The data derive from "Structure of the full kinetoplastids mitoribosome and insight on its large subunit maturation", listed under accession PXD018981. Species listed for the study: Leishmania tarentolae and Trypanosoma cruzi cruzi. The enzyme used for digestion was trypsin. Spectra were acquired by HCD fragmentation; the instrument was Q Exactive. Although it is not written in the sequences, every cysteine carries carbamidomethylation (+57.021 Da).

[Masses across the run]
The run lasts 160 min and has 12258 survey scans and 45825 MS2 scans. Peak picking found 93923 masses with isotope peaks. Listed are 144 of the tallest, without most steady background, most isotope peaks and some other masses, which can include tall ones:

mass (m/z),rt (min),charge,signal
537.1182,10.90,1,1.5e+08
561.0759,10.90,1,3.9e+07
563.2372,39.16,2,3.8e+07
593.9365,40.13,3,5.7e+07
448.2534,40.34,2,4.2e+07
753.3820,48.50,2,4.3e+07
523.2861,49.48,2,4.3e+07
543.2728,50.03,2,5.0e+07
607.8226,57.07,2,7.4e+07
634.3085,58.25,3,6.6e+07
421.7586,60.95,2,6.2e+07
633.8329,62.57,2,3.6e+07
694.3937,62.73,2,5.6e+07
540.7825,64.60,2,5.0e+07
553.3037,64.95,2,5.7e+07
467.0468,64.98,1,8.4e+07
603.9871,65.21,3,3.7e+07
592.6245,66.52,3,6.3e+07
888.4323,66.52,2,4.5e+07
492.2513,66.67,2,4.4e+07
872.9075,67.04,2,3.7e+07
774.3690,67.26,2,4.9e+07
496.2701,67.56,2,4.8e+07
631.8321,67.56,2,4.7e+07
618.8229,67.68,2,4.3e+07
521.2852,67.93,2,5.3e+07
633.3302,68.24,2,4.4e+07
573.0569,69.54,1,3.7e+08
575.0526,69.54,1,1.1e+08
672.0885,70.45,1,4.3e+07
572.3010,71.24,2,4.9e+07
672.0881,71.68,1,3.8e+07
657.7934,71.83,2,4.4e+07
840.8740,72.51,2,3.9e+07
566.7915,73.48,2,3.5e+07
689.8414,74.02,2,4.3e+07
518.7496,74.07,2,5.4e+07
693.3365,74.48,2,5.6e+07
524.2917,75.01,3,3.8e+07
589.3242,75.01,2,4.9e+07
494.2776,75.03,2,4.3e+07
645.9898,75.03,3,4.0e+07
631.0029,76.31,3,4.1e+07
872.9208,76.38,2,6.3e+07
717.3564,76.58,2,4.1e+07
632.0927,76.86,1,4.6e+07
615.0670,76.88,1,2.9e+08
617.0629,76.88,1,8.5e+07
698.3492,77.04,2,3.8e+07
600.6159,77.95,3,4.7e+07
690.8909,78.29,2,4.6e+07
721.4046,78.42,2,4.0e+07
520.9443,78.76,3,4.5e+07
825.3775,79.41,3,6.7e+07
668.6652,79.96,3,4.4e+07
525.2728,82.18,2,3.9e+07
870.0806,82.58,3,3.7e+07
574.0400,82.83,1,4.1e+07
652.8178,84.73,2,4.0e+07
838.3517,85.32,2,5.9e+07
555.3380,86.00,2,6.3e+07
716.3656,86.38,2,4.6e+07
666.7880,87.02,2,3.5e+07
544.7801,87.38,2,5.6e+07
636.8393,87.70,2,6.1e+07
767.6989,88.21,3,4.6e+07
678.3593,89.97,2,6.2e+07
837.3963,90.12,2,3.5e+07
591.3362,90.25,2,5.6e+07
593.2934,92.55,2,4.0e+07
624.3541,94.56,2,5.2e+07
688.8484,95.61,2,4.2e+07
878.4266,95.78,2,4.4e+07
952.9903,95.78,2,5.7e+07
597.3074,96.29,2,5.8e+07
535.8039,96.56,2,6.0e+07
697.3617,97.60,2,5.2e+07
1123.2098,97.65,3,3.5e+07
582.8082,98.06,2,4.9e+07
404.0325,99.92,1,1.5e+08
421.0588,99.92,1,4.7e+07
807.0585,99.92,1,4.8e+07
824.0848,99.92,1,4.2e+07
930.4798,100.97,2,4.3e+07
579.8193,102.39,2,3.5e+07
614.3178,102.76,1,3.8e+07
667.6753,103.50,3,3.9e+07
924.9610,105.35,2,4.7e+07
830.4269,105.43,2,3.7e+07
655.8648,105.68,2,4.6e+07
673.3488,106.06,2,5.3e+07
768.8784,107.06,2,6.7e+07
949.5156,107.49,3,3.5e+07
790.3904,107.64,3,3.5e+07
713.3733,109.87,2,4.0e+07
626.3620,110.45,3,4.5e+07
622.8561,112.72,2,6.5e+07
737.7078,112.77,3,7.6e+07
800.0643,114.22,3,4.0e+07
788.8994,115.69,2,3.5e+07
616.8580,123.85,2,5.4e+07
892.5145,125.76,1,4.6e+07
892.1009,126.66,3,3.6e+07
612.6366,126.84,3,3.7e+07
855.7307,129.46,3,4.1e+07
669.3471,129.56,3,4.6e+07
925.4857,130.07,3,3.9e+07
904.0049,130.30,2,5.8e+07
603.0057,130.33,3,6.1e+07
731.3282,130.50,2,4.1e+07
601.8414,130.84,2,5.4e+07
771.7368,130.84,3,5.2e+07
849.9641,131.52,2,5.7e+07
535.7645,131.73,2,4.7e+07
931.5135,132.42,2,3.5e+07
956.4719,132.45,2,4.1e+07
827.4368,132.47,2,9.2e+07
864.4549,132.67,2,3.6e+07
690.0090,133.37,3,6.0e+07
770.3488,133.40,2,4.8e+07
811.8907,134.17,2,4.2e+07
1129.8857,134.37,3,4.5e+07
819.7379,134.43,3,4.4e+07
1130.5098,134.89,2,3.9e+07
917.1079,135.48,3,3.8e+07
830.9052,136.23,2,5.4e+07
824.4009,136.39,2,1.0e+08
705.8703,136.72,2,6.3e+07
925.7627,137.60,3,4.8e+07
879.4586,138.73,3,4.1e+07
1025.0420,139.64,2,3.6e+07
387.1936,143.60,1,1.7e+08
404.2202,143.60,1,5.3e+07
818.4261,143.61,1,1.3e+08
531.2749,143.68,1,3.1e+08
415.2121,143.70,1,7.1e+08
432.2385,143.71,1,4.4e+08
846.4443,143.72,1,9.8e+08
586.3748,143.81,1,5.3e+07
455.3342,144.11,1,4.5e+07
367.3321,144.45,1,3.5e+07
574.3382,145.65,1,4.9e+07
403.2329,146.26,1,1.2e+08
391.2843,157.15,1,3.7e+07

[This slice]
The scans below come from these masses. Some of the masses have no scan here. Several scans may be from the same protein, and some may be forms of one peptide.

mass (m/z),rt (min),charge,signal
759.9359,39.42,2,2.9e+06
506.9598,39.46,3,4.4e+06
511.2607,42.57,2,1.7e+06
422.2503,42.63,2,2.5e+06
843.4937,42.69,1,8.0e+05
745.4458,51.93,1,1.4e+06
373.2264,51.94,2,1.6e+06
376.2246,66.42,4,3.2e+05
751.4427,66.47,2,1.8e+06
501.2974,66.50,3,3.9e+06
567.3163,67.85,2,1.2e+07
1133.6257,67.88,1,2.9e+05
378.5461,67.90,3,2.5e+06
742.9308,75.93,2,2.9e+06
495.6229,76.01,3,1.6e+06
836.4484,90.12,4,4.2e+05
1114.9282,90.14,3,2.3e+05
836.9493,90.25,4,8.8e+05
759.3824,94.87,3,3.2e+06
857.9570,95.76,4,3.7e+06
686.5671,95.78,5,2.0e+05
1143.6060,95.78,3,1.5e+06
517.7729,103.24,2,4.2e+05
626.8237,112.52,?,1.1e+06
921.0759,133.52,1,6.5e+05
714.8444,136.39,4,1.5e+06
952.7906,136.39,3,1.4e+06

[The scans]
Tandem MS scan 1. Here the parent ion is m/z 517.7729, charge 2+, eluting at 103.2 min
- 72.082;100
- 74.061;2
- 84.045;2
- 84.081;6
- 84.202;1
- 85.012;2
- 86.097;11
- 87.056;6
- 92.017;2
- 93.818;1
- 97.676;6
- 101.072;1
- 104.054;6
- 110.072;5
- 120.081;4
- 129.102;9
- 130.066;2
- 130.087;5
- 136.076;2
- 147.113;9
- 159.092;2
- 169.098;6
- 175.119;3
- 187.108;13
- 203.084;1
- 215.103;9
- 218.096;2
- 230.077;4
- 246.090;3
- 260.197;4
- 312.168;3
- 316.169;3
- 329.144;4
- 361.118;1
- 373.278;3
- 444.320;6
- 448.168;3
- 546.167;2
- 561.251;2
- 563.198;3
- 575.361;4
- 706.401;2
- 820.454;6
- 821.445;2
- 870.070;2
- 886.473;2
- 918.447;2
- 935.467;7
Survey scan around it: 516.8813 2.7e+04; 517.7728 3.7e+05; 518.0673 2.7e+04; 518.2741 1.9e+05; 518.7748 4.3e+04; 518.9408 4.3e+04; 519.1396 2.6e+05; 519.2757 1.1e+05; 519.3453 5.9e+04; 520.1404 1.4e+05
Matched peaks:
* 147.113 = y1+ +K
* 260.197 = y2+ +I
* 373.278 = y3+ +L
* 444.320 = y4+ +A
* 575.361 = y5+ +M
* 706.401 = y6+ +M
* 820.454 = y7+ +N
* 935.467 = y8+ +D
* 215.103 = b2+ +VD
* 329.144 = b3+ +N
* 129.102 = y1-H2O+
* 130.087 = y1-NH3+
* 918.447 = y8-NH3+
* 187.108 = a2+
* 203.084 = int(MA)
* 218.096 = int(NM-CO)
* 230.077 = int(DN)
* 246.090 = int(NM)
* 316.169 = int(MAL)
* 361.118 = int(DNM)
* 448.168 = int(NMMA)
* 72.082 = Imm-V
* 84.081 = Imm-K-NH3
* 86.097 = Imm-L/I
* 87.056 = Imm-N
* 104.054 = Imm-M
Plausible peptides: {"VDNMMALIK": "99%"}
Source protein: Dihydrolipoamide acetyltransferase component of pyruvate dehydrogenase complex (LtaPh_3627200, A0A640KUM4)

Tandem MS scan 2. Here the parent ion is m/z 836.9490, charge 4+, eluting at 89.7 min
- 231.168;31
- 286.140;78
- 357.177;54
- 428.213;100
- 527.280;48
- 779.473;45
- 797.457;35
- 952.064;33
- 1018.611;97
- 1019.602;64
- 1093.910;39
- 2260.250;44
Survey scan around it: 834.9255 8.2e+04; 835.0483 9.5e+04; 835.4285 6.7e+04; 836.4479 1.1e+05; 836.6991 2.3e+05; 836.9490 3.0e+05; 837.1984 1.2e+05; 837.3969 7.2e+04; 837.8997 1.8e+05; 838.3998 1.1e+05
Matched peaks:
* 779.473 = y8+
* 1018.611 = y11+ +PAA
* 286.140 = b3+ +DVA
* 357.177 = b4+ +A
* 428.213 = b5+ +A
* 527.280 = b6+ +V
Plausible peptides: {"DVAAAVASGTAGSAADAAAPAKTAVSAAPAAPAKPAPAK isolated at M+2": "60%"}
Source protein: Dihydrolipoamide acetyltransferase component of pyruvate dehydrogenase complex (LtaPh_3627200, A0A640KUM4), if the peptide is right

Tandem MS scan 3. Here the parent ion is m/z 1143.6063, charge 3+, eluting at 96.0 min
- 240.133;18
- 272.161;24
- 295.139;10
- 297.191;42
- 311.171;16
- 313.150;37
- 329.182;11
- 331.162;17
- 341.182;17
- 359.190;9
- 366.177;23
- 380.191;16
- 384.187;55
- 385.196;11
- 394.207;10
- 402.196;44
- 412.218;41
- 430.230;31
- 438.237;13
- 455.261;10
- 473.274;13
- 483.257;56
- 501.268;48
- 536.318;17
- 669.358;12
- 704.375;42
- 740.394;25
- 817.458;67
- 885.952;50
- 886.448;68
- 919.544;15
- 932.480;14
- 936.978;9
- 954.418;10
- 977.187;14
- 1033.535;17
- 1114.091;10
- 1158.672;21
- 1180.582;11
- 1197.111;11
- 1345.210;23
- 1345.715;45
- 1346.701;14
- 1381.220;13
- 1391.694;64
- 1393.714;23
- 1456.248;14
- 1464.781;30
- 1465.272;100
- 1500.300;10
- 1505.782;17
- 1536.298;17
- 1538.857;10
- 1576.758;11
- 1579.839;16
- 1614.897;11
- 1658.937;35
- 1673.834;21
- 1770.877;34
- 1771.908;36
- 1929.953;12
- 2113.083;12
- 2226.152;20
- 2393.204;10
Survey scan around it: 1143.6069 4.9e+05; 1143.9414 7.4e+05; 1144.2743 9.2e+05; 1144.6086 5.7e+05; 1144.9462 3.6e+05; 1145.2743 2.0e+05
Matched peaks:
* 704.375 = y6+
* 817.458 = y7+ +I
* 932.480 = y8+ +D
* 1033.535 = y9+ +T
* 1180.582 = y10+ +F
* 1391.694 = y12+ +PN
* 1576.758 = y14+ +AN
* 1673.834 = y15+ +P
* 1770.877 = y16+ +P
* 885.952 = y16++
* 2393.204 = y23+
* 1197.111 = y23++
* 1345.210 = y26++ +PAK
* 1464.781 = y29++ +PAA
* 1500.300 = y30++ +A
* 272.161 = b3+ +TAV
* 359.190 = b4+ +S
* 430.230 = b5+ +A
* 501.268 = b6+ +A
* 669.358 = b8+ +PA
* 740.394 = b9+ +A
* 1658.937 = b19+
* 1456.248 = y29-NH3++
* 341.182 = b4-H2O+
* 412.218 = b5-H2O+
* 483.257 = b6-H2O+
* 473.274 = a6+
* 240.133 = int(AAP)
* 297.191 = int(PAK)
* 311.171 = int(AAPA)
* 329.182 = int(AVSA)
* 380.191 = int(PPAN)
* 455.261 = int(PAKGT)
* 536.318 = int(PAAPAK)
* 886.448 = y16++ M+1
* 1345.715 = y26++ M+1
* 1465.272 = y29++ M+1
Plausible peptides: {"TAVSAAPAAPAKPAPAKGTPPANPNFTDIPVTTMR": "90%"}
Source protein: Dihydrolipoamide acetyltransferase component of pyruvate dehydrogenase complex (LtaPh_3627200, A0A640KUM4)

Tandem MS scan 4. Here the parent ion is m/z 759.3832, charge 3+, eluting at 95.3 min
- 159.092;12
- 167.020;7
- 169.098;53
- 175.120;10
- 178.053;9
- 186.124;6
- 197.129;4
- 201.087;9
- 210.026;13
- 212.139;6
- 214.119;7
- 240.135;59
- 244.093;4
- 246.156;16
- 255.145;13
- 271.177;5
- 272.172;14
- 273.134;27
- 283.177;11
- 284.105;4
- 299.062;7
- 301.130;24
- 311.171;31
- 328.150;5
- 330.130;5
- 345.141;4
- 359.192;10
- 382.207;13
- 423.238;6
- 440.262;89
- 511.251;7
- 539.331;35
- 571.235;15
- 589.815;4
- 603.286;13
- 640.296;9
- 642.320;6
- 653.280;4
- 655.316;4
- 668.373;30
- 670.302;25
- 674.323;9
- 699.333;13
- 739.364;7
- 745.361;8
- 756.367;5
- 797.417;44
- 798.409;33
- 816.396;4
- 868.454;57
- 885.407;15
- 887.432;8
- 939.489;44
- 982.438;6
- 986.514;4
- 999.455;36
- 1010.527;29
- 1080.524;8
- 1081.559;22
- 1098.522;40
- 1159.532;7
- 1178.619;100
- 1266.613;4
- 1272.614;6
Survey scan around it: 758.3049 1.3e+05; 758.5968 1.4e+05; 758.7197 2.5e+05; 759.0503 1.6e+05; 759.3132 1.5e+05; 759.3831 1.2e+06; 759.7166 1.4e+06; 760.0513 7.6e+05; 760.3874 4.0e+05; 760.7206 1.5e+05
Matched peaks:
* 175.120 = y1+ +R
* 272.172 = y2+ +P
* 440.262 = y4+ +PA
* 539.331 = y5+ +V
* 668.373 = y6+ +E
* 797.417 = y7+ +E
* 868.454 = y8+ +A
* 939.489 = y9+ +A
* 1010.527 = y10+ +A
* 1081.559 = y11+ +A
* 1178.619 = y12+ +P
* 589.815 = y12++
* 301.130 = b2+ +NW
* 655.316 = b5+ +KPE
* 756.367 = b6+ +T
* 885.407 = b7+ +E
* 999.455 = b8+ +N
* 1098.522 = b9+ +V
* 1266.613 = b11+ +PA
* 255.145 = y2-NH3+
* 423.238 = y4-NH3+
* 284.105 = b2-NH3+
* 273.134 = a2+
* 169.098 = int(PA)
* 186.124 = int(NV-CO)
* 197.129 = int(VP)
* 201.087 = int(AE)
* 214.119 = int(NV)
* 240.135 = int(PAA)
* 244.093 = int(EN)
* 311.171 = int(NVP)
* 328.150 = int(PET)
* 330.130 = int(AEE)
* 345.141 = int(TEN)
* 382.207 = int(NVPA)
* 511.251 = int(PAAAAE)
* 571.235 = int(PETEN)
* 670.302 = int(PETENV)
* 159.092 = Imm-W
Plausible peptides: {"NWKPETENVPAAAAEEVPAPR": "99%"}
Source protein: Dihydrolipoamide acetyltransferase component of pyruvate dehydrogenase complex (LtaPh_3627200, A0A640KUM4)

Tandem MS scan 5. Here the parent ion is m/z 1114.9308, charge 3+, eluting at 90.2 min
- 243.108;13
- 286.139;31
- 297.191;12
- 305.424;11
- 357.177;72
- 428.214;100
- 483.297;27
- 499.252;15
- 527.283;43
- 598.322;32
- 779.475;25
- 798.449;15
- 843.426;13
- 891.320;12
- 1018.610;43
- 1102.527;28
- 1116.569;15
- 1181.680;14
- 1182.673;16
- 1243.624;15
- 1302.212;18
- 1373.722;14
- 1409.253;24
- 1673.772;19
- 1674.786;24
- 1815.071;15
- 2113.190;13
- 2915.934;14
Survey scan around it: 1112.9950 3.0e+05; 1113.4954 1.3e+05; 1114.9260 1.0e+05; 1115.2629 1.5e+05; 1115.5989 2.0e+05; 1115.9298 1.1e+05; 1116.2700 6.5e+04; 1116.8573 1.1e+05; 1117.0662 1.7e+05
Matched peaks:
* 483.297 = y5+
* 779.475 = y8+ +PAK
* 1018.610 = y11+ +PAA
* 1815.071 = y20+
* 286.139 = b3+ +DVA
* 357.177 = b4+ +A
* 428.214 = b5+ +A
* 527.283 = b6+ +V
* 598.322 = b7+ +A
* 843.426 = b10+ +SGT
* 297.191 = y3-H2O+
Plausible peptides: {"DVAAAVASGTAGSAADAAAPAKTAVSAAPAAPAKPAPAK": "90%"}
Source protein: Dihydrolipoamide acetyltransferase component of pyruvate dehydrogenase complex (LtaPh_3627200, A0A640KUM4)

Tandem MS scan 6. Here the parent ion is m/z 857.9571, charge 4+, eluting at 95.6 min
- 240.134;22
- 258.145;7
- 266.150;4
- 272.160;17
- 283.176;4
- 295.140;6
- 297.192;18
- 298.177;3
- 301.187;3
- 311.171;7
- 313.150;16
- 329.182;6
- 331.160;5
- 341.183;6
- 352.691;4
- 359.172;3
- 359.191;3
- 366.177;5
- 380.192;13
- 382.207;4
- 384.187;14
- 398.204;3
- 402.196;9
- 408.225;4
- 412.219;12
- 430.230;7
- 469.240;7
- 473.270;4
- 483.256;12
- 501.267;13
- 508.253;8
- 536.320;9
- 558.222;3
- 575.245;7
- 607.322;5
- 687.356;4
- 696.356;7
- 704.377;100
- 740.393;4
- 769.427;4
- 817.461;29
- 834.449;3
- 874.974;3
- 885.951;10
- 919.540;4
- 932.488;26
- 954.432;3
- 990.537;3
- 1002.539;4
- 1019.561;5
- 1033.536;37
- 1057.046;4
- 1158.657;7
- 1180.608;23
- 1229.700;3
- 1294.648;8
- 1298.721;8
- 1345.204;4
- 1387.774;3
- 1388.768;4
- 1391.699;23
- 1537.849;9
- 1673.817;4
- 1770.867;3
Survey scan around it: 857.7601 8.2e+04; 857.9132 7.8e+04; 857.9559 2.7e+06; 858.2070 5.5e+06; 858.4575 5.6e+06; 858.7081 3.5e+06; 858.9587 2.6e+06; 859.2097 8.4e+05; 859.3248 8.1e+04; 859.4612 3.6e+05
Same neutral mass as scan 3, at another charge and at about the same time. Recurring here: that scan's y8+, y9+, y10+, y12+, y15+, y16+, y16++ and y26++.
Matched peaks:
* 508.253 = y4+
* 607.322 = y5+ +V
* 704.377 = y6+ +P
* 352.691 = y6++
* 817.461 = y7+ +I
* 932.488 = y8+ +D
* 1033.536 = y9+ +T
* 1180.608 = y10+ +F
* 1294.648 = y11+ +N
* 1391.699 = y12+ +P
* 696.356 = y12++
* 1673.817 = y15+ +PAN
* 1770.867 = y16+ +P
* 885.951 = y16++
* 1345.204 = y26++
* 272.160 = b3+ +TAV
* 359.191 = b4+ +S
* 430.230 = b5+ +A
* 501.267 = b6+ +A
* 740.393 = b9+ +PAA
* 1019.561 = b23++
* 687.356 = y6-NH3+
* 341.183 = b4-H2O+
* 412.219 = b5-H2O+
* 483.256 = b6-H2O+
* 473.270 = a6+
* 240.134 = int(AAP)
* 258.145 = int(AVS)
* 266.150 = int(PAP)
* 297.192 = int(PAK)
* 298.177 = int(PVT)
* 311.171 = int(AAPA)
* 329.182 = int(AVSA)
* 359.172 = int(PNF)
* 380.192 = int(PPAN)
* 408.225 = int(PAAPA)
* 536.320 = int(PAAPAK)
* 575.245 = int(PNFTD)
Plausible peptides: {"TAVSAAPAAPAKPAPAKGTPPANPNFTDIPVTTMR": "90%"}
Source protein: Dihydrolipoamide acetyltransferase component of pyruvate dehydrogenase complex (LtaPh_3627200, A0A640KUM4)

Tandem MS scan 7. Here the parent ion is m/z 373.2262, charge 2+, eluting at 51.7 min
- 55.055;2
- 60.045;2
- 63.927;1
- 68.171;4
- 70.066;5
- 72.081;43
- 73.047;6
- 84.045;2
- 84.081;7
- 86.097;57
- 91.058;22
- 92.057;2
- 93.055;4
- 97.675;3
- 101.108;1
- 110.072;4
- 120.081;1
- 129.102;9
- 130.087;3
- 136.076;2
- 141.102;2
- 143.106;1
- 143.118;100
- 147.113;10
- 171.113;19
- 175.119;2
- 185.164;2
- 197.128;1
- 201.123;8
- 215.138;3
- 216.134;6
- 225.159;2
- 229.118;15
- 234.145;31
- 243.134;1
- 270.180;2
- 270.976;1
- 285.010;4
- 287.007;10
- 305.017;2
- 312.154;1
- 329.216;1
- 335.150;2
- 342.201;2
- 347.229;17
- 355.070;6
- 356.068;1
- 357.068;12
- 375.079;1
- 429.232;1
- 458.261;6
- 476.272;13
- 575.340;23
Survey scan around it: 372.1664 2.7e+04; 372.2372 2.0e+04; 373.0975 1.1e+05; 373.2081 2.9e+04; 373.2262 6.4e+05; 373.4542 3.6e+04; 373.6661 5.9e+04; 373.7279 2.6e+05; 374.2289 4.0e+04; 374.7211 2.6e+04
Matched peaks:
* 147.113 = y1+ +K
* 234.145 = y2+ +S
* 347.229 = y3+ +I
* 476.272 = y4+ +E
* 575.340 = y5+ +V
* 171.113 = b2+ +GL
* 270.180 = b3+ +V
* 129.102 = y1-H2O+
* 130.087 = y1-NH3+
* 216.134 = y2-H2O+
* 329.216 = y3-H2O+
* 458.261 = y4-H2O+
* 143.118 = a2+
* 201.123 = int(IS)
* 215.138 = int(EI-CO)
* 229.118 = int(VE)
* 243.134 = int(EI)
* 342.201 = int(LVE)
* 429.232 = int(VEIS)
* 60.045 = Imm-S
* 72.081 = Imm-V
* 84.045 = Imm-E-H2O
* 84.081 = Imm-K-NH3
* 86.097 = Imm-L/I
* 101.108 = Imm-K
Plausible peptides: {"GLVEISK": "85%"}
Source protein: Dihydrolipoamide acetyltransferase component of pyruvate dehydrogenase complex (LtaPh_3627200, A0A640KUM4)

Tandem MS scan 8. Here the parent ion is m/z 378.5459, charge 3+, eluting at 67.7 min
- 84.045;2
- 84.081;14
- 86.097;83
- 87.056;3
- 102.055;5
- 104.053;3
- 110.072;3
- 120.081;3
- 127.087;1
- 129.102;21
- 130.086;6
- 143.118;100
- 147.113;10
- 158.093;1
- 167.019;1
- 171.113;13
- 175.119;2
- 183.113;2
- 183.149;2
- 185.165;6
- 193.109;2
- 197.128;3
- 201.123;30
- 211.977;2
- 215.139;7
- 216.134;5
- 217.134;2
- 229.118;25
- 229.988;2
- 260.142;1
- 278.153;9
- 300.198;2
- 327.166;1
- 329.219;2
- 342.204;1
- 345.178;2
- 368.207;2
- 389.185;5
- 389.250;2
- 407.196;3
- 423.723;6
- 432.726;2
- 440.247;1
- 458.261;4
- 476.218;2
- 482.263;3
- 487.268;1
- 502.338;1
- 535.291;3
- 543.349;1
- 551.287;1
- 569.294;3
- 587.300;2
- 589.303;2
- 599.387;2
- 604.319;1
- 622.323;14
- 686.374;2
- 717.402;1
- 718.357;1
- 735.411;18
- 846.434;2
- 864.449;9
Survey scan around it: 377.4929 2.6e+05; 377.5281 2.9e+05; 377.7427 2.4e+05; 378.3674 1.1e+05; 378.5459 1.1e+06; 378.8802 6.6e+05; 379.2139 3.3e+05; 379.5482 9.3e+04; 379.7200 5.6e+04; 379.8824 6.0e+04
Compared with scan 7, this peptide measures about 388.18 Da heavier. Recurring here: scan 7's b2+ and y1+. Shifted by that mass: scan 7's y2+ to 622.323 (y5+ here), y3+ to 735.411 (y6+ here), y4+ to 864.449 (y7+ here).
Matched peaks:
* 147.113 = y1+ +K
* 278.153 = y2+ +M
* 407.196 = y3+ +E
* 535.291 = y4+ +K
* 622.323 = y5+ +S
* 735.411 = y6+ +I
* 368.207 = y6++
* 864.449 = y7+ +E
* 432.726 = y7++
* 482.263 = y8++ +V
* 171.113 = b2+ +GL
* 129.102 = y1-H2O+
* 130.086 = y1-NH3+
* 260.142 = y2-H2O+
* 389.185 = y3-H2O+
* 717.402 = y6-H2O+
* 846.434 = y7-H2O+
* 423.723 = y7-H2O++
* 143.118 = a2+
* 183.113 = int(IS-H2O)
* 201.123 = int(IS)
* 216.134 = int(SK)
* 229.118 = int(VE)
* 327.166 = int(SKE-H2O)
* 329.219 = int(ISK)
* 342.204 = int(LVE)
* 345.178 = int(SKE)
* 458.261 = int(EISK)
* 476.218 = int(SKEM)
* 84.045 = Imm-E-H2O
* 84.081 = Imm-K-NH3
* 86.097 = Imm-L/I
* 102.055 = Imm-E
* 104.053 = Imm-M
Plausible peptides: {"GLVEISKEMK": "99%"}
Source protein: Dihydrolipoamide acetyltransferase component of pyruvate dehydrogenase complex (LtaPh_3627200, A0A640KUM4)

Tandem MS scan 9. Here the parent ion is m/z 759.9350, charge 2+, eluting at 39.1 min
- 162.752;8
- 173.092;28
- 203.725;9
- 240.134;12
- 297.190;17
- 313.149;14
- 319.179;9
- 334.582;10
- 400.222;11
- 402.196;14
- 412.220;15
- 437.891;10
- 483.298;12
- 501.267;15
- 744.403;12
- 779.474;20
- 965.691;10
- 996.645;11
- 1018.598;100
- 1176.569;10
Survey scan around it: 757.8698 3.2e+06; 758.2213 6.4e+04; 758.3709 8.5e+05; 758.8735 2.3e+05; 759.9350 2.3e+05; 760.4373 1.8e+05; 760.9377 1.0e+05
Against scan 5, the neutral mass is about 1823.92 Da lighter. Recurring here: scan 5's y5+, y8+ and y11+.
Matched peaks:
* 483.298 = y5+
* 779.474 = y8+ +PAK
* 1018.598 = y11+ +PAA
* 173.092 = b2+ +TA
* 501.267 = b6+
* 297.190 = y3-H2O+
* 412.220 = b5-H2O+
* 240.134 = int(AAP)
Plausible peptides: {"TAVSAAPAAPAKPAPAK": "90%"}
Source protein: Dihydrolipoamide acetyltransferase component of pyruvate dehydrogenase complex (LtaPh_3627200, A0A640KUM4)

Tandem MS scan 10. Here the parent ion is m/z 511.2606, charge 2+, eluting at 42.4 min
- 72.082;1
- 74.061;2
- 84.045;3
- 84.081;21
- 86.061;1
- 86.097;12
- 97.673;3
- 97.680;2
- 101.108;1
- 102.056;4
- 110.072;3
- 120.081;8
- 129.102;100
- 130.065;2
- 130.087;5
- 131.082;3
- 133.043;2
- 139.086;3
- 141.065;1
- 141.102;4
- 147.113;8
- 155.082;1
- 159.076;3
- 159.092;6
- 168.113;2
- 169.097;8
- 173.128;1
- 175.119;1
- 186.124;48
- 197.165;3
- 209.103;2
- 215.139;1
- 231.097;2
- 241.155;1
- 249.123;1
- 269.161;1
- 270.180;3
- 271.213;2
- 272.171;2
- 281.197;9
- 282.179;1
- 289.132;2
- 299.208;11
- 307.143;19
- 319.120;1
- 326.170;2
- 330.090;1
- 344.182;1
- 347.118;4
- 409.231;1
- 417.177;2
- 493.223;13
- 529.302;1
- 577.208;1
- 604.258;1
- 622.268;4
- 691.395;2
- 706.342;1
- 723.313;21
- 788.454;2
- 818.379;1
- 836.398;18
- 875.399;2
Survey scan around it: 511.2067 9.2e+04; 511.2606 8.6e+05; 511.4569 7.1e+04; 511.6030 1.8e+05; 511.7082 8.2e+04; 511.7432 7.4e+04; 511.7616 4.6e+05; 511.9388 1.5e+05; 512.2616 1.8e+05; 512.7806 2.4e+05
Matched peaks:
* 147.113 = y1+ +K
* 307.143 = y2+ +C
* 493.223 = y3+ +W
* 622.268 = y4+ +E
* 723.313 = y5+ +T
* 836.398 = y6+ +I
* 186.124 = b2+ +GK
* 299.208 = b3+ +I
* 529.302 = b5+ +TE
* 129.102 = y1-H2O+
* 130.087 = y1-NH3+
* 289.132 = y2-H2O+
* 604.258 = y4-H2O+
* 818.379 = y6-H2O+
* 168.113 = b2-H2O+
* 169.097 = b2-NH3+
* 281.197 = b3-H2O+
* 282.179 = b3-NH3+
* 271.213 = a3+
* 215.139 = int(IT)
* 231.097 = int(TE)
* 319.120 = int(WC-CO)
* 326.170 = int(ITE-H2O)
* 344.182 = int(ITE)
* 347.118 = int(WC)
* 417.177 = int(TEW)
* 577.208 = int(TEWC)
* 74.061 = Imm-T
* 84.045 = Imm-E-H2O
* 84.081 = Imm-K-NH3
* 86.097 = Imm-L/I
* 101.108 = Imm-K
* 102.056 = Imm-E
* 133.043 = Imm-C(cam)
* 159.092 = Imm-W
Plausible peptides: {"GKITEWCK": "99%"}
Source protein: Dihydrolipoamide acetyltransferase component of pyruvate dehydrogenase complex (LtaPh_3627200, A0A640KUM4)

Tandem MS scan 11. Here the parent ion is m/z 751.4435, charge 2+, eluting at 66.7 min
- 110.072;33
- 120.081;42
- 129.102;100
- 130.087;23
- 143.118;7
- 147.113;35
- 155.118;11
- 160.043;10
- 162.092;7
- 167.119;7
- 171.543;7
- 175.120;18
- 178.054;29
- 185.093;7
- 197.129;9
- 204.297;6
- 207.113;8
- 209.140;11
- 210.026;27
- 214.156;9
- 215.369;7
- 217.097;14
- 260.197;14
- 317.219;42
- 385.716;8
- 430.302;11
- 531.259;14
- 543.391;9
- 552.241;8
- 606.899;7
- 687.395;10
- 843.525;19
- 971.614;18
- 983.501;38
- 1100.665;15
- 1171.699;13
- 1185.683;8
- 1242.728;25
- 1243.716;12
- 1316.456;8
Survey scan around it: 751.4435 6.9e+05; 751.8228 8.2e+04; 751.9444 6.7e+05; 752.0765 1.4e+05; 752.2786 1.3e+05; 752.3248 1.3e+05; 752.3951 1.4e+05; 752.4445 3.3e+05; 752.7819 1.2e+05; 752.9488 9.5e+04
Matched peaks:
* 147.113 = y1+ +K
* 260.197 = y2+ +I
* 317.219 = y3+ +G
* 430.302 = y4+ +I
* 543.391 = y5+ +L
* 843.525 = y8+ +NVS
* 971.614 = y9+ +K
* 1100.665 = y10+ +E
* 1171.699 = y11+ +A
* 1242.728 = y12+ +A
* 687.395 = y13++ +M
* 531.259 = b5+
* 129.102 = y1-H2O+
* 130.087 = y1-NH3+
Plausible peptides: {"KMAAEKNVSLIGIK": "99%"}
Source protein: Dihydrolipoamide acetyltransferase component of pyruvate dehydrogenase complex (LtaPh_3627200, A0A640KUM4)

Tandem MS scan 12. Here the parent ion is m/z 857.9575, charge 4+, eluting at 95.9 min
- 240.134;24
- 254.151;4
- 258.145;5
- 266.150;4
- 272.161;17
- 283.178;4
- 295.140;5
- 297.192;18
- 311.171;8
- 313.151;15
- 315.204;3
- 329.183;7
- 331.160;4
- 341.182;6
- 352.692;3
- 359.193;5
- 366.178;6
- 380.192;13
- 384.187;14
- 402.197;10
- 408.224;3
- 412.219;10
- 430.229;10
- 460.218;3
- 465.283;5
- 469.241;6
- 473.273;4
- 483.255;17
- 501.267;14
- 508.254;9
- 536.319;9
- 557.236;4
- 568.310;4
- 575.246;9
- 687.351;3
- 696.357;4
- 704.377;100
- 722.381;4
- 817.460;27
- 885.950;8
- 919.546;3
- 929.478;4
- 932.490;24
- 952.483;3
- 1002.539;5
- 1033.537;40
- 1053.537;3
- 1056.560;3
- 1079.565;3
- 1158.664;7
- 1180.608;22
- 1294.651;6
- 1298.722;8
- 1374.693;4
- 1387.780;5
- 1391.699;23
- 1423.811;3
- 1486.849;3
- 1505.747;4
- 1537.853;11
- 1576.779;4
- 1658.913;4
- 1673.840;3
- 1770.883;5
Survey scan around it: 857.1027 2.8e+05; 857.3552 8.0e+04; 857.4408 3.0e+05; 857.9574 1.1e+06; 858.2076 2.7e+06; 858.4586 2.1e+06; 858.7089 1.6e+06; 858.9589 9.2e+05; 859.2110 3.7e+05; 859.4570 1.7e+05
Same precursor as scan 6 and at about the same time. Shared peaks include scan 6's y9+, y10+, y11+, y12+, y12++, y15+, y16+ and y16++.
Matched peaks:
* 508.254 = y4+
* 704.377 = y6+ +PV
* 352.692 = y6++
* 817.460 = y7+ +I
* 932.490 = y8+ +D
* 1033.537 = y9+ +T
* 1180.608 = y10+ +F
* 1294.651 = y11+ +N
* 1391.699 = y12+ +P
* 696.357 = y12++
* 1505.747 = y13+ +N
* 1576.779 = y14+ +A
* 1673.840 = y15+ +P
* 1770.883 = y16+ +P
* 885.950 = y16++
* 272.161 = b3+ +TAV
* 359.193 = b4+ +S
* 430.229 = b5+ +A
* 501.267 = b6+ +A
* 1658.913 = b19+
* 687.351 = y6-NH3+
* 1374.693 = y12-NH3+
* 254.151 = b3-H2O+
* 341.182 = b4-H2O+
* 412.219 = b5-H2O+
* 483.255 = b6-H2O+
* 722.381 = b9-H2O+
* 473.273 = a6+
* 240.134 = int(AAP)
* 258.145 = int(AVS)
* 266.150 = int(PAP)
* 297.192 = int(PAK)
* 311.171 = int(AAPA)
* 329.183 = int(AVSA)
* 380.192 = int(PPAN)
* 408.224 = int(PAAPA)
* 460.218 = int(PNFT)
* 465.283 = int(PAKPA)
* 536.319 = int(PAAPAK)
* 575.246 = int(PNFTD)
Plausible peptides: {"TAVSAAPAAPAKPAPAKGTPPANPNFTDIPVTTMR": "90%"}
Source protein: Dihydrolipoamide acetyltransferase component of pyruvate dehydrogenase complex (LtaPh_3627200, A0A640KUM4)

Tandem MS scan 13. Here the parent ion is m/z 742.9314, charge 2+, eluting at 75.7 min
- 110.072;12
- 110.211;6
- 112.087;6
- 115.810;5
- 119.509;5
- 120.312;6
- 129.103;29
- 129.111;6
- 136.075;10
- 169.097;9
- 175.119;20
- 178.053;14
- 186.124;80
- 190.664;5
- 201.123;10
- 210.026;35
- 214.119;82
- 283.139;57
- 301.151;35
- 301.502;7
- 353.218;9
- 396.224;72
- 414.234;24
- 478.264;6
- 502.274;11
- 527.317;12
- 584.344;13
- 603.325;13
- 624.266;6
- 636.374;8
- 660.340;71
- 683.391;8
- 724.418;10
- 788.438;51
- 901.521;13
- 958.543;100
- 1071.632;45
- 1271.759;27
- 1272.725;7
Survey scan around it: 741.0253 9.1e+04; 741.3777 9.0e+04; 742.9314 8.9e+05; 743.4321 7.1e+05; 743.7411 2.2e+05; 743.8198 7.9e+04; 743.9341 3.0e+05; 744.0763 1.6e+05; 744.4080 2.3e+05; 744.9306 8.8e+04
Matched peaks:
* 175.119 = y1+ +R
* 502.274 = y6+
* 603.325 = y7+ +T
* 660.340 = y8+ +G
* 788.438 = y9+ +K
* 901.521 = y10+ +I
* 958.543 = y11+ +G
* 1071.632 = y12+ +I
* 636.374 = y14++ +SL
* 214.119 = b2+ +NV
* 301.151 = b3+ +S
* 414.234 = b4+ +L
* 527.317 = b5+ +I
* 584.344 = b6+ +G
* 283.139 = b3-H2O+
* 396.224 = b4-H2O+
* 186.124 = a2+
* 201.123 = int(SL)
* 112.087 = Imm-R-NH3
Plausible peptides: {"NVSLIGIKGTGGGVGR": "99%"}
Source protein: Dihydrolipoamide acetyltransferase component of pyruvate dehydrogenase complex (LtaPh_3627200, A0A640KUM4)

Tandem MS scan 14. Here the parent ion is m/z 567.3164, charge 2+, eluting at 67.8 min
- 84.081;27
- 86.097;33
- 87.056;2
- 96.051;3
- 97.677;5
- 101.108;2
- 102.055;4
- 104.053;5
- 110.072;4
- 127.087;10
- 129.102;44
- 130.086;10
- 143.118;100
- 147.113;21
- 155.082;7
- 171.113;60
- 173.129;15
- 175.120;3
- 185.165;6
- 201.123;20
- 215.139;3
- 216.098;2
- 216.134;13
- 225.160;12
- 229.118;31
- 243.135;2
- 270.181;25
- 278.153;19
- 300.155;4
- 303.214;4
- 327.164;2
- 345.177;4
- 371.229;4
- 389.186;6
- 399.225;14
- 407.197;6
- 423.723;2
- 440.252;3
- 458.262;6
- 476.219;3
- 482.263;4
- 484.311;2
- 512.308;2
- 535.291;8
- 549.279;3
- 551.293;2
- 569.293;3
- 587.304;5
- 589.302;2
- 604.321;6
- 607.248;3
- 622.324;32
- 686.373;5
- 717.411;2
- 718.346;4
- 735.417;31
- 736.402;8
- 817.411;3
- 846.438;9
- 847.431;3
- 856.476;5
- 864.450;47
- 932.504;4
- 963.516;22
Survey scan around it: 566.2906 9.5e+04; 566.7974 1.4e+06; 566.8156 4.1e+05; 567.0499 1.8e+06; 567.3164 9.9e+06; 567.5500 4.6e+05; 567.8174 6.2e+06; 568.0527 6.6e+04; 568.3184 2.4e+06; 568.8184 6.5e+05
Same neutral mass as scan 8, in a different charge state and at about the same time. The peaks in common include that scan's b2+, y1+, y2+, y3+, y4+, y5+, y7+ and y8++.
Matched peaks:
* 147.113 = y1+ +K
* 278.153 = y2+ +M
* 407.197 = y3+ +E
* 535.291 = y4+ +K
* 622.324 = y5+ +S
* 864.450 = y7+ +EI
* 963.516 = y8+ +V
* 482.263 = y8++
* 171.113 = b2+ +GL
* 270.181 = b3+ +V
* 399.225 = b4+ +E
* 512.308 = b5+ +I
* 856.476 = b8+ +SKE
* 129.102 = y1-H2O+
* 130.086 = y1-NH3+
* 389.186 = y3-H2O+
* 846.438 = y7-H2O+
* 847.431 = y7-NH3+
* 423.723 = y7-H2O++
* 143.118 = a2+
* 371.229 = a4+
* 484.311 = a5+
* 173.129 = int(IS-CO)
* 201.123 = int(IS)
* 215.139 = int(EI-CO)
* 216.134 = int(SK)
* 229.118 = int(VE)
* 243.135 = int(EI)
* 327.164 = int(SKE-H2O)
* 345.177 = int(SKE)
* 458.262 = int(EISK)
* 476.219 = int(SKEM)
* 84.081 = Imm-K-NH3
* 86.097 = Imm-L/I
* 101.108 = Imm-K
* 102.055 = Imm-E
* 104.053 = Imm-M
Plausible peptides: {"GLVEISKEMK": "99%"}
Source protein: Dihydrolipoamide acetyltransferase component of pyruvate dehydrogenase complex (LtaPh_3627200, A0A640KUM4)

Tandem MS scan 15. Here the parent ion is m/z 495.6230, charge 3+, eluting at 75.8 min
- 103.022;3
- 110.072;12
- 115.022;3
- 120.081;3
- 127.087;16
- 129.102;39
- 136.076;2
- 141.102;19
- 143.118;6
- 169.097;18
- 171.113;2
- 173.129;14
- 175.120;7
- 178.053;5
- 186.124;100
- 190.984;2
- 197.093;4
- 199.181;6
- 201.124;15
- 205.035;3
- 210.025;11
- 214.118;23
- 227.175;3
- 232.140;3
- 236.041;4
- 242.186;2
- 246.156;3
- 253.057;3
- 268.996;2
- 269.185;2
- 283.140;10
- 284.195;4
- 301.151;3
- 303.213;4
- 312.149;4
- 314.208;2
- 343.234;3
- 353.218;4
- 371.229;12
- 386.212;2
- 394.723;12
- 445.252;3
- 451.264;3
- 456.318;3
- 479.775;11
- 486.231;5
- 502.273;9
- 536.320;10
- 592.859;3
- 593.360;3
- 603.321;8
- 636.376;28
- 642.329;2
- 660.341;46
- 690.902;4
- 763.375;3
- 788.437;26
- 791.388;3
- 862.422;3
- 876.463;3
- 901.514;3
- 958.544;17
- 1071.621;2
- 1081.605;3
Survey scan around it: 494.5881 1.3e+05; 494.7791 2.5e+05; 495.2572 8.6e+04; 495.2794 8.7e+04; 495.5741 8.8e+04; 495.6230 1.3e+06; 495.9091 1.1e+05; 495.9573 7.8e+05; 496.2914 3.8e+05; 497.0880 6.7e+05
Same neutral mass as scan 13, at another charge and at about the same time. Shared peaks include that scan's y6+, y7+, y8+, y9+, y10+, y11+, y12+ and y14++.
Matched peaks:
* 175.120 = y1+ +R
* 232.140 = y2+ +G
* 445.252 = y5+ +GGV
* 502.273 = y6+ +G
* 603.321 = y7+ +T
* 660.341 = y8+ +G
* 788.437 = y9+ +K
* 394.723 = y9++
* 901.514 = y10+ +I
* 451.264 = y10++
* 958.544 = y11+ +G
* 479.775 = y11++
* 1071.621 = y12+ +I
* 536.320 = y12++
* 592.859 = y13++ +L
* 636.376 = y14++ +S
* 214.118 = b2+ +NV
* 301.151 = b3+ +S
* 642.329 = y8-H2O+
* 386.212 = y9-NH3++
* 197.093 = b2-NH3+
* 283.140 = b3-H2O+
* 186.124 = a2+
* 143.118 = int(IG-CO)
* 171.113 = int(IG)
* 173.129 = int(SL-CO)
* 199.181 = int(LI-CO)
* 201.124 = int(SL)
* 227.175 = int(LI)
* 242.186 = int(IK)
* 284.195 = int(LIG)
* 314.208 = int(SLI)
* 371.229 = int(SLIG)
* 593.360 = y13++ M+1
Plausible peptides: {"NVSLIGIKGTGGGVGR": "99%"}
Source protein: Dihydrolipoamide acetyltransferase component of pyruvate dehydrogenase complex (LtaPh_3627200, A0A640KUM4)

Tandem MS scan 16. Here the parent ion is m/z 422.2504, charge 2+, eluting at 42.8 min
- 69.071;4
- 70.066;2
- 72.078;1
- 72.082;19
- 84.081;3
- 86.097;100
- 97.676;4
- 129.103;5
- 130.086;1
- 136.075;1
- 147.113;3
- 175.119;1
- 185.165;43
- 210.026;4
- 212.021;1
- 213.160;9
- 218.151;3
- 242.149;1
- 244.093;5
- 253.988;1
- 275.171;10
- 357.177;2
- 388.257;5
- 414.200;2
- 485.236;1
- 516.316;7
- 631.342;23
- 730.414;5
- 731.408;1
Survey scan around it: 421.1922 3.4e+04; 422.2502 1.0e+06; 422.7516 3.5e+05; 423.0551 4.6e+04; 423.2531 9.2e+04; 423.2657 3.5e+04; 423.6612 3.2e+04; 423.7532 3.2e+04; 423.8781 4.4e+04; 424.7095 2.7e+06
Matched peaks:
* 147.113 = y1+ +K
* 218.151 = y2+ +A
* 275.171 = y3+ +G
* 388.257 = y4+ +L
* 516.316 = y6+ +GA
* 631.342 = y7+ +D
* 730.414 = y8+ +V
* 213.160 = b2+ +IV
* 129.103 = y1-H2O+
* 130.086 = y1-NH3+
* 185.165 = a2+
* 242.149 = int(GAL)
* 244.093 = int(DGA)
* 357.177 = int(DGAL)
* 72.082 = Imm-V
* 84.081 = Imm-K-NH3
* 86.097 = Imm-L/I
Plausible peptides: {"IVDGALGAK": "99%"}
Source protein: Dihydrolipoamide acetyltransferase component of pyruvate dehydrogenase complex (LtaPh_3627200, A0A640KUM4)

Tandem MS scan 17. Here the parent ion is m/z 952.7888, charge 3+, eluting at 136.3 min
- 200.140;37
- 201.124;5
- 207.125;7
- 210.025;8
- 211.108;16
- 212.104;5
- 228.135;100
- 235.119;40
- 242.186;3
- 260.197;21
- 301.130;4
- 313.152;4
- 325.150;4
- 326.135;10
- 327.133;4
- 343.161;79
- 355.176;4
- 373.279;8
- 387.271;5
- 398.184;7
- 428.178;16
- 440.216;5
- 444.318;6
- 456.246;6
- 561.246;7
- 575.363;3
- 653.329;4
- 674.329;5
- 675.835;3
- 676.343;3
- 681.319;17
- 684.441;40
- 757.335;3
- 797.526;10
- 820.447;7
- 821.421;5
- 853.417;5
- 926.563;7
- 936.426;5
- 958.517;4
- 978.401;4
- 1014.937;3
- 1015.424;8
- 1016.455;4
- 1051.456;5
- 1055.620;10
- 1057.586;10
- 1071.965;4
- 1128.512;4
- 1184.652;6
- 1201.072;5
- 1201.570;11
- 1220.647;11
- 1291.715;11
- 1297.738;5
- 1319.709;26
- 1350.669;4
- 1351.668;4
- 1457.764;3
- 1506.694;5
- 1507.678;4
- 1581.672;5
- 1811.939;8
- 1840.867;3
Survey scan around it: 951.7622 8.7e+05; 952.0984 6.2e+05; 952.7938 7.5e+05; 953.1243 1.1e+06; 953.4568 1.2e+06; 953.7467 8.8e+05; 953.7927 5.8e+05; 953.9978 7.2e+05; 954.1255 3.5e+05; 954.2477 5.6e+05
Compared with scan 1, this peptide measures about 1821.81 Da heavier. Shared peaks include scan 1's y2+, y3+, y4+, y5+ and y7+.
Matched peaks:
* 260.197 = y2+ +IK
* 373.279 = y3+ +L
* 444.318 = y4+ +A
* 575.363 = y5+ +M
* 820.447 = y7+ +NM
* 1350.669 = y11+
* 675.835 = y11++
* 1840.867 = y15+
* 1201.072 = y19++
* 228.135 = b2+ +NL
* 343.161 = b3+ +D
* 456.246 = b4+ +I
* 853.417 = b7+ +PHY
* 1506.694 = b12+
* 242.186 = y2-H2O+
* 211.108 = b2-NH3+
* 325.150 = b3-H2O+
* 326.135 = b3-NH3+
* 200.140 = a2+
* 207.125 = int(PH-CO)
* 235.119 = int(PH)
* 301.130 = int(HY)
* 327.133 = int(YY)
* 398.184 = int(PHY)
* 440.216 = int(YYL)
* 561.246 = int(PHYY)
* 674.329 = int(PHYYL)
* 1201.570 = y19++ M+1
* 1351.668 = y11+ M+1
Plausible peptides: {"NLDIPHYYLFDDCRVDNMMALIK": "99%"}
Source protein: Dihydrolipoamide acetyltransferase component of pyruvate dehydrogenase complex (LtaPh_3627200, A0A640KUM4)

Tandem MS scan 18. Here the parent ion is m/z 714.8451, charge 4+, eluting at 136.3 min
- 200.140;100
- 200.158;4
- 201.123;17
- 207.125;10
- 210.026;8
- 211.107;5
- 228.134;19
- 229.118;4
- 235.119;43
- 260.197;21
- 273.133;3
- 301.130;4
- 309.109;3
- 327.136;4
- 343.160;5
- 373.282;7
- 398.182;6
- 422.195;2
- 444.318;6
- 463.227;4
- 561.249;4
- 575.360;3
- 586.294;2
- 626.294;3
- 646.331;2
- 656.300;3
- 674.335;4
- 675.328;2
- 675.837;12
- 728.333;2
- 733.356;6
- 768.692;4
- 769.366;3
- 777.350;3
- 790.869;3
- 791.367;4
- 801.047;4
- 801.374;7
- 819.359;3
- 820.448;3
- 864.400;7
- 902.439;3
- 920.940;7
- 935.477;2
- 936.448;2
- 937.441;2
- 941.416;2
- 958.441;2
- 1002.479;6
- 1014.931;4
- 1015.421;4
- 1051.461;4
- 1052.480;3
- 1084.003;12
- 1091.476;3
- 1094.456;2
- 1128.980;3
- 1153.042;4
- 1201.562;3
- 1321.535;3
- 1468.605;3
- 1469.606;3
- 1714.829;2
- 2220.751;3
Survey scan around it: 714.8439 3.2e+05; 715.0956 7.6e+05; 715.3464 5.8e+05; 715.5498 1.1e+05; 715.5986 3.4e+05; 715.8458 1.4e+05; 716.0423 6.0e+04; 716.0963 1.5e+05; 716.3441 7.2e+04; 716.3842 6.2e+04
Same neutral mass as scan 17, in a different charge state and at about the same time. Recurring here: scan 17's b2+, b3+, y2+, y3+, y4+, y5+, y7+ and y11++.
Matched peaks:
* 260.197 = y2+ +IK
* 373.282 = y3+ +L
* 444.318 = y4+ +A
* 575.360 = y5+ +M
* 820.448 = y7+ +NM
* 935.477 = y8+ +D
* 675.837 = y11++ +CRV
* 733.356 = y12++ +D
* 790.869 = y13++ +D
* 864.400 = y14++ +F
* 920.940 = y15++ +L
* 1002.479 = y16++ +Y
* 1084.003 = y17++ +Y
* 768.692 = y18+++ +H
* 801.047 = y19+++ +P
* 228.134 = b2+ +NL
* 343.160 = b3+ +D
* 211.107 = b2-NH3+
* 200.140 = a2+
* 201.123 = int(LD-CO)
* 207.125 = int(PH-CO)
* 229.118 = int(LD)
* 235.119 = int(PH)
* 273.133 = int(HY-CO)
* 301.130 = int(HY)
* 327.136 = int(YY)
* 398.182 = int(PHY)
* 463.227 = int(DIPH)
* 561.249 = int(PHYY)
* 674.335 = int(PHYYL)
* 791.367 = y13++ M+1
Plausible peptides: {"NLDIPHYYLFDDCRVDNMMALIK": "99%"}
Source protein: Dihydrolipoamide acetyltransferase component of pyruvate dehydrogenase complex (LtaPh_3627200, A0A640KUM4)

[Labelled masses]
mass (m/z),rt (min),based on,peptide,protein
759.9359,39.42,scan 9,TAVSAAPAAPAKPAPAK,Dihydrolipoamide acetyltransferase component of pyruvate dehydrogenase complex (A0A640KUM4)
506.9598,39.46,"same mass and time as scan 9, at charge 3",TAVSAAPAAPAKPAPAK,Dihydrolipoamide acetyltransferase component of pyruvate dehydrogenase complex (A0A640KUM4)
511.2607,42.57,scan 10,GKITEWCK,Dihydrolipoamide acetyltransferase component of pyruvate dehydrogenase complex (A0A640KUM4)
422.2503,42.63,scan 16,IVDGALGAK,Dihydrolipoamide acetyltransferase component of pyruvate dehydrogenase complex (A0A640KUM4)
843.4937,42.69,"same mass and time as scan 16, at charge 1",IVDGALGAK,Dihydrolipoamide acetyltransferase component of pyruvate dehydrogenase complex (A0A640KUM4)
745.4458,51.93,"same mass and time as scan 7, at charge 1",GLVEISK,Dihydrolipoamide acetyltransferase component of pyruvate dehydrogenase complex (A0A640KUM4)
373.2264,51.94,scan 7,GLVEISK,Dihydrolipoamide acetyltransferase component of pyruvate dehydrogenase complex (A0A640KUM4)
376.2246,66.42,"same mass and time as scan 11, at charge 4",KMAAEKNVSLIGIK,Dihydrolipoamide acetyltransferase component of pyruvate dehydrogenase complex (A0A640KUM4)
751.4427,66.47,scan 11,KMAAEKNVSLIGIK,Dihydrolipoamide acetyltransferase component of pyruvate dehydrogenase complex (A0A640KUM4)
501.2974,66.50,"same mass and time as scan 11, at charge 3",KMAAEKNVSLIGIK,Dihydrolipoamide acetyltransferase component of pyruvate dehydrogenase complex (A0A640KUM4)
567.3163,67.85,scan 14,GLVEISKEMK,Dihydrolipoamide acetyltransferase component of pyruvate dehydrogenase complex (A0A640KUM4)
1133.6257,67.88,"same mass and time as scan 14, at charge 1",GLVEISKEMK,Dihydrolipoamide acetyltransferase component of pyruvate dehydrogenase complex (A0A640KUM4)
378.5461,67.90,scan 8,GLVEISKEMK,Dihydrolipoamide acetyltransferase component of pyruvate dehydrogenase complex (A0A640KUM4)
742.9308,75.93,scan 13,NVSLIGIKGTGGGVGR,Dihydrolipoamide acetyltransferase component of pyruvate dehydrogenase complex (A0A640KUM4)
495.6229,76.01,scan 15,NVSLIGIKGTGGGVGR,Dihydrolipoamide acetyltransferase component of pyruvate dehydrogenase complex (A0A640KUM4)
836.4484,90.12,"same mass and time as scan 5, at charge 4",DVAAAVASGTAGSAADAAAPAKTAVSAAPAAPAKPAPAK,Dihydrolipoamide acetyltransferase component of pyruvate dehydrogenase complex (A0A640KUM4)
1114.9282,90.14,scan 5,DVAAAVASGTAGSAADAAAPAKTAVSAAPAAPAKPAPAK,Dihydrolipoamide acetyltransferase component of pyruvate dehydrogenase complex (A0A640KUM4)
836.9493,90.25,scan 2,DVAAAVASGTAGSAADAAAPAKTAVSAAPAAPAKPAPAK isolated at M+2 (uncertain),"Dihydrolipoamide acetyltransferase component of pyruvate dehydrogenase complex (A0A640KUM4), if the peptide is right"
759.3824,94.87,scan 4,NWKPETENVPAAAAEEVPAPR,Dihydrolipoamide acetyltransferase component of pyruvate dehydrogenase complex (A0A640KUM4)
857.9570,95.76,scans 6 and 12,TAVSAAPAAPAKPAPAKGTPPANPNFTDIPVTTMR,Dihydrolipoamide acetyltransferase component of pyruvate dehydrogenase complex (A0A640KUM4)
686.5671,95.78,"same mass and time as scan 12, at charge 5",TAVSAAPAAPAKPAPAKGTPPANPNFTDIPVTTMR,Dihydrolipoamide acetyltransferase component of pyruvate dehydrogenase complex (A0A640KUM4)
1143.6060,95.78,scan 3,TAVSAAPAAPAKPAPAKGTPPANPNFTDIPVTTMR,Dihydrolipoamide acetyltransferase component of pyruvate dehydrogenase complex (A0A640KUM4)
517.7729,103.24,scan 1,VDNMMALIK,Dihydrolipoamide acetyltransferase component of pyruvate dehydrogenase complex (A0A640KUM4)
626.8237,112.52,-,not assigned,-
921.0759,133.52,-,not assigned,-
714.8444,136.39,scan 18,NLDIPHYYLFDDCRVDNMMALIK,Dihydrolipoamide acetyltransferase component of pyruvate dehydrogenase complex (A0A640KUM4)
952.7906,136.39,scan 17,NLDIPHYYLFDDCRVDNMMALIK,Dihydrolipoamide acetyltransferase component of pyruvate dehydrogenase complex (A0A640KUM4)

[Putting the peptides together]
- Scans 1, 3, 4, 5, 6, 7, 8, 9, 10, 11, 12, 13, 14, 15, 16, 17 and 18: 12 peptides of Dihydrolipoamide acetyltransferase component of pyruvate dehydrogenase complex (LtaPh_3627200, A0A640KUM4). These scans cover residues 36-43, 110-130, 156-177, 182-238, 250-272, 343-352 and 438-446 of its 463 residues. Scan 2 may belong here too.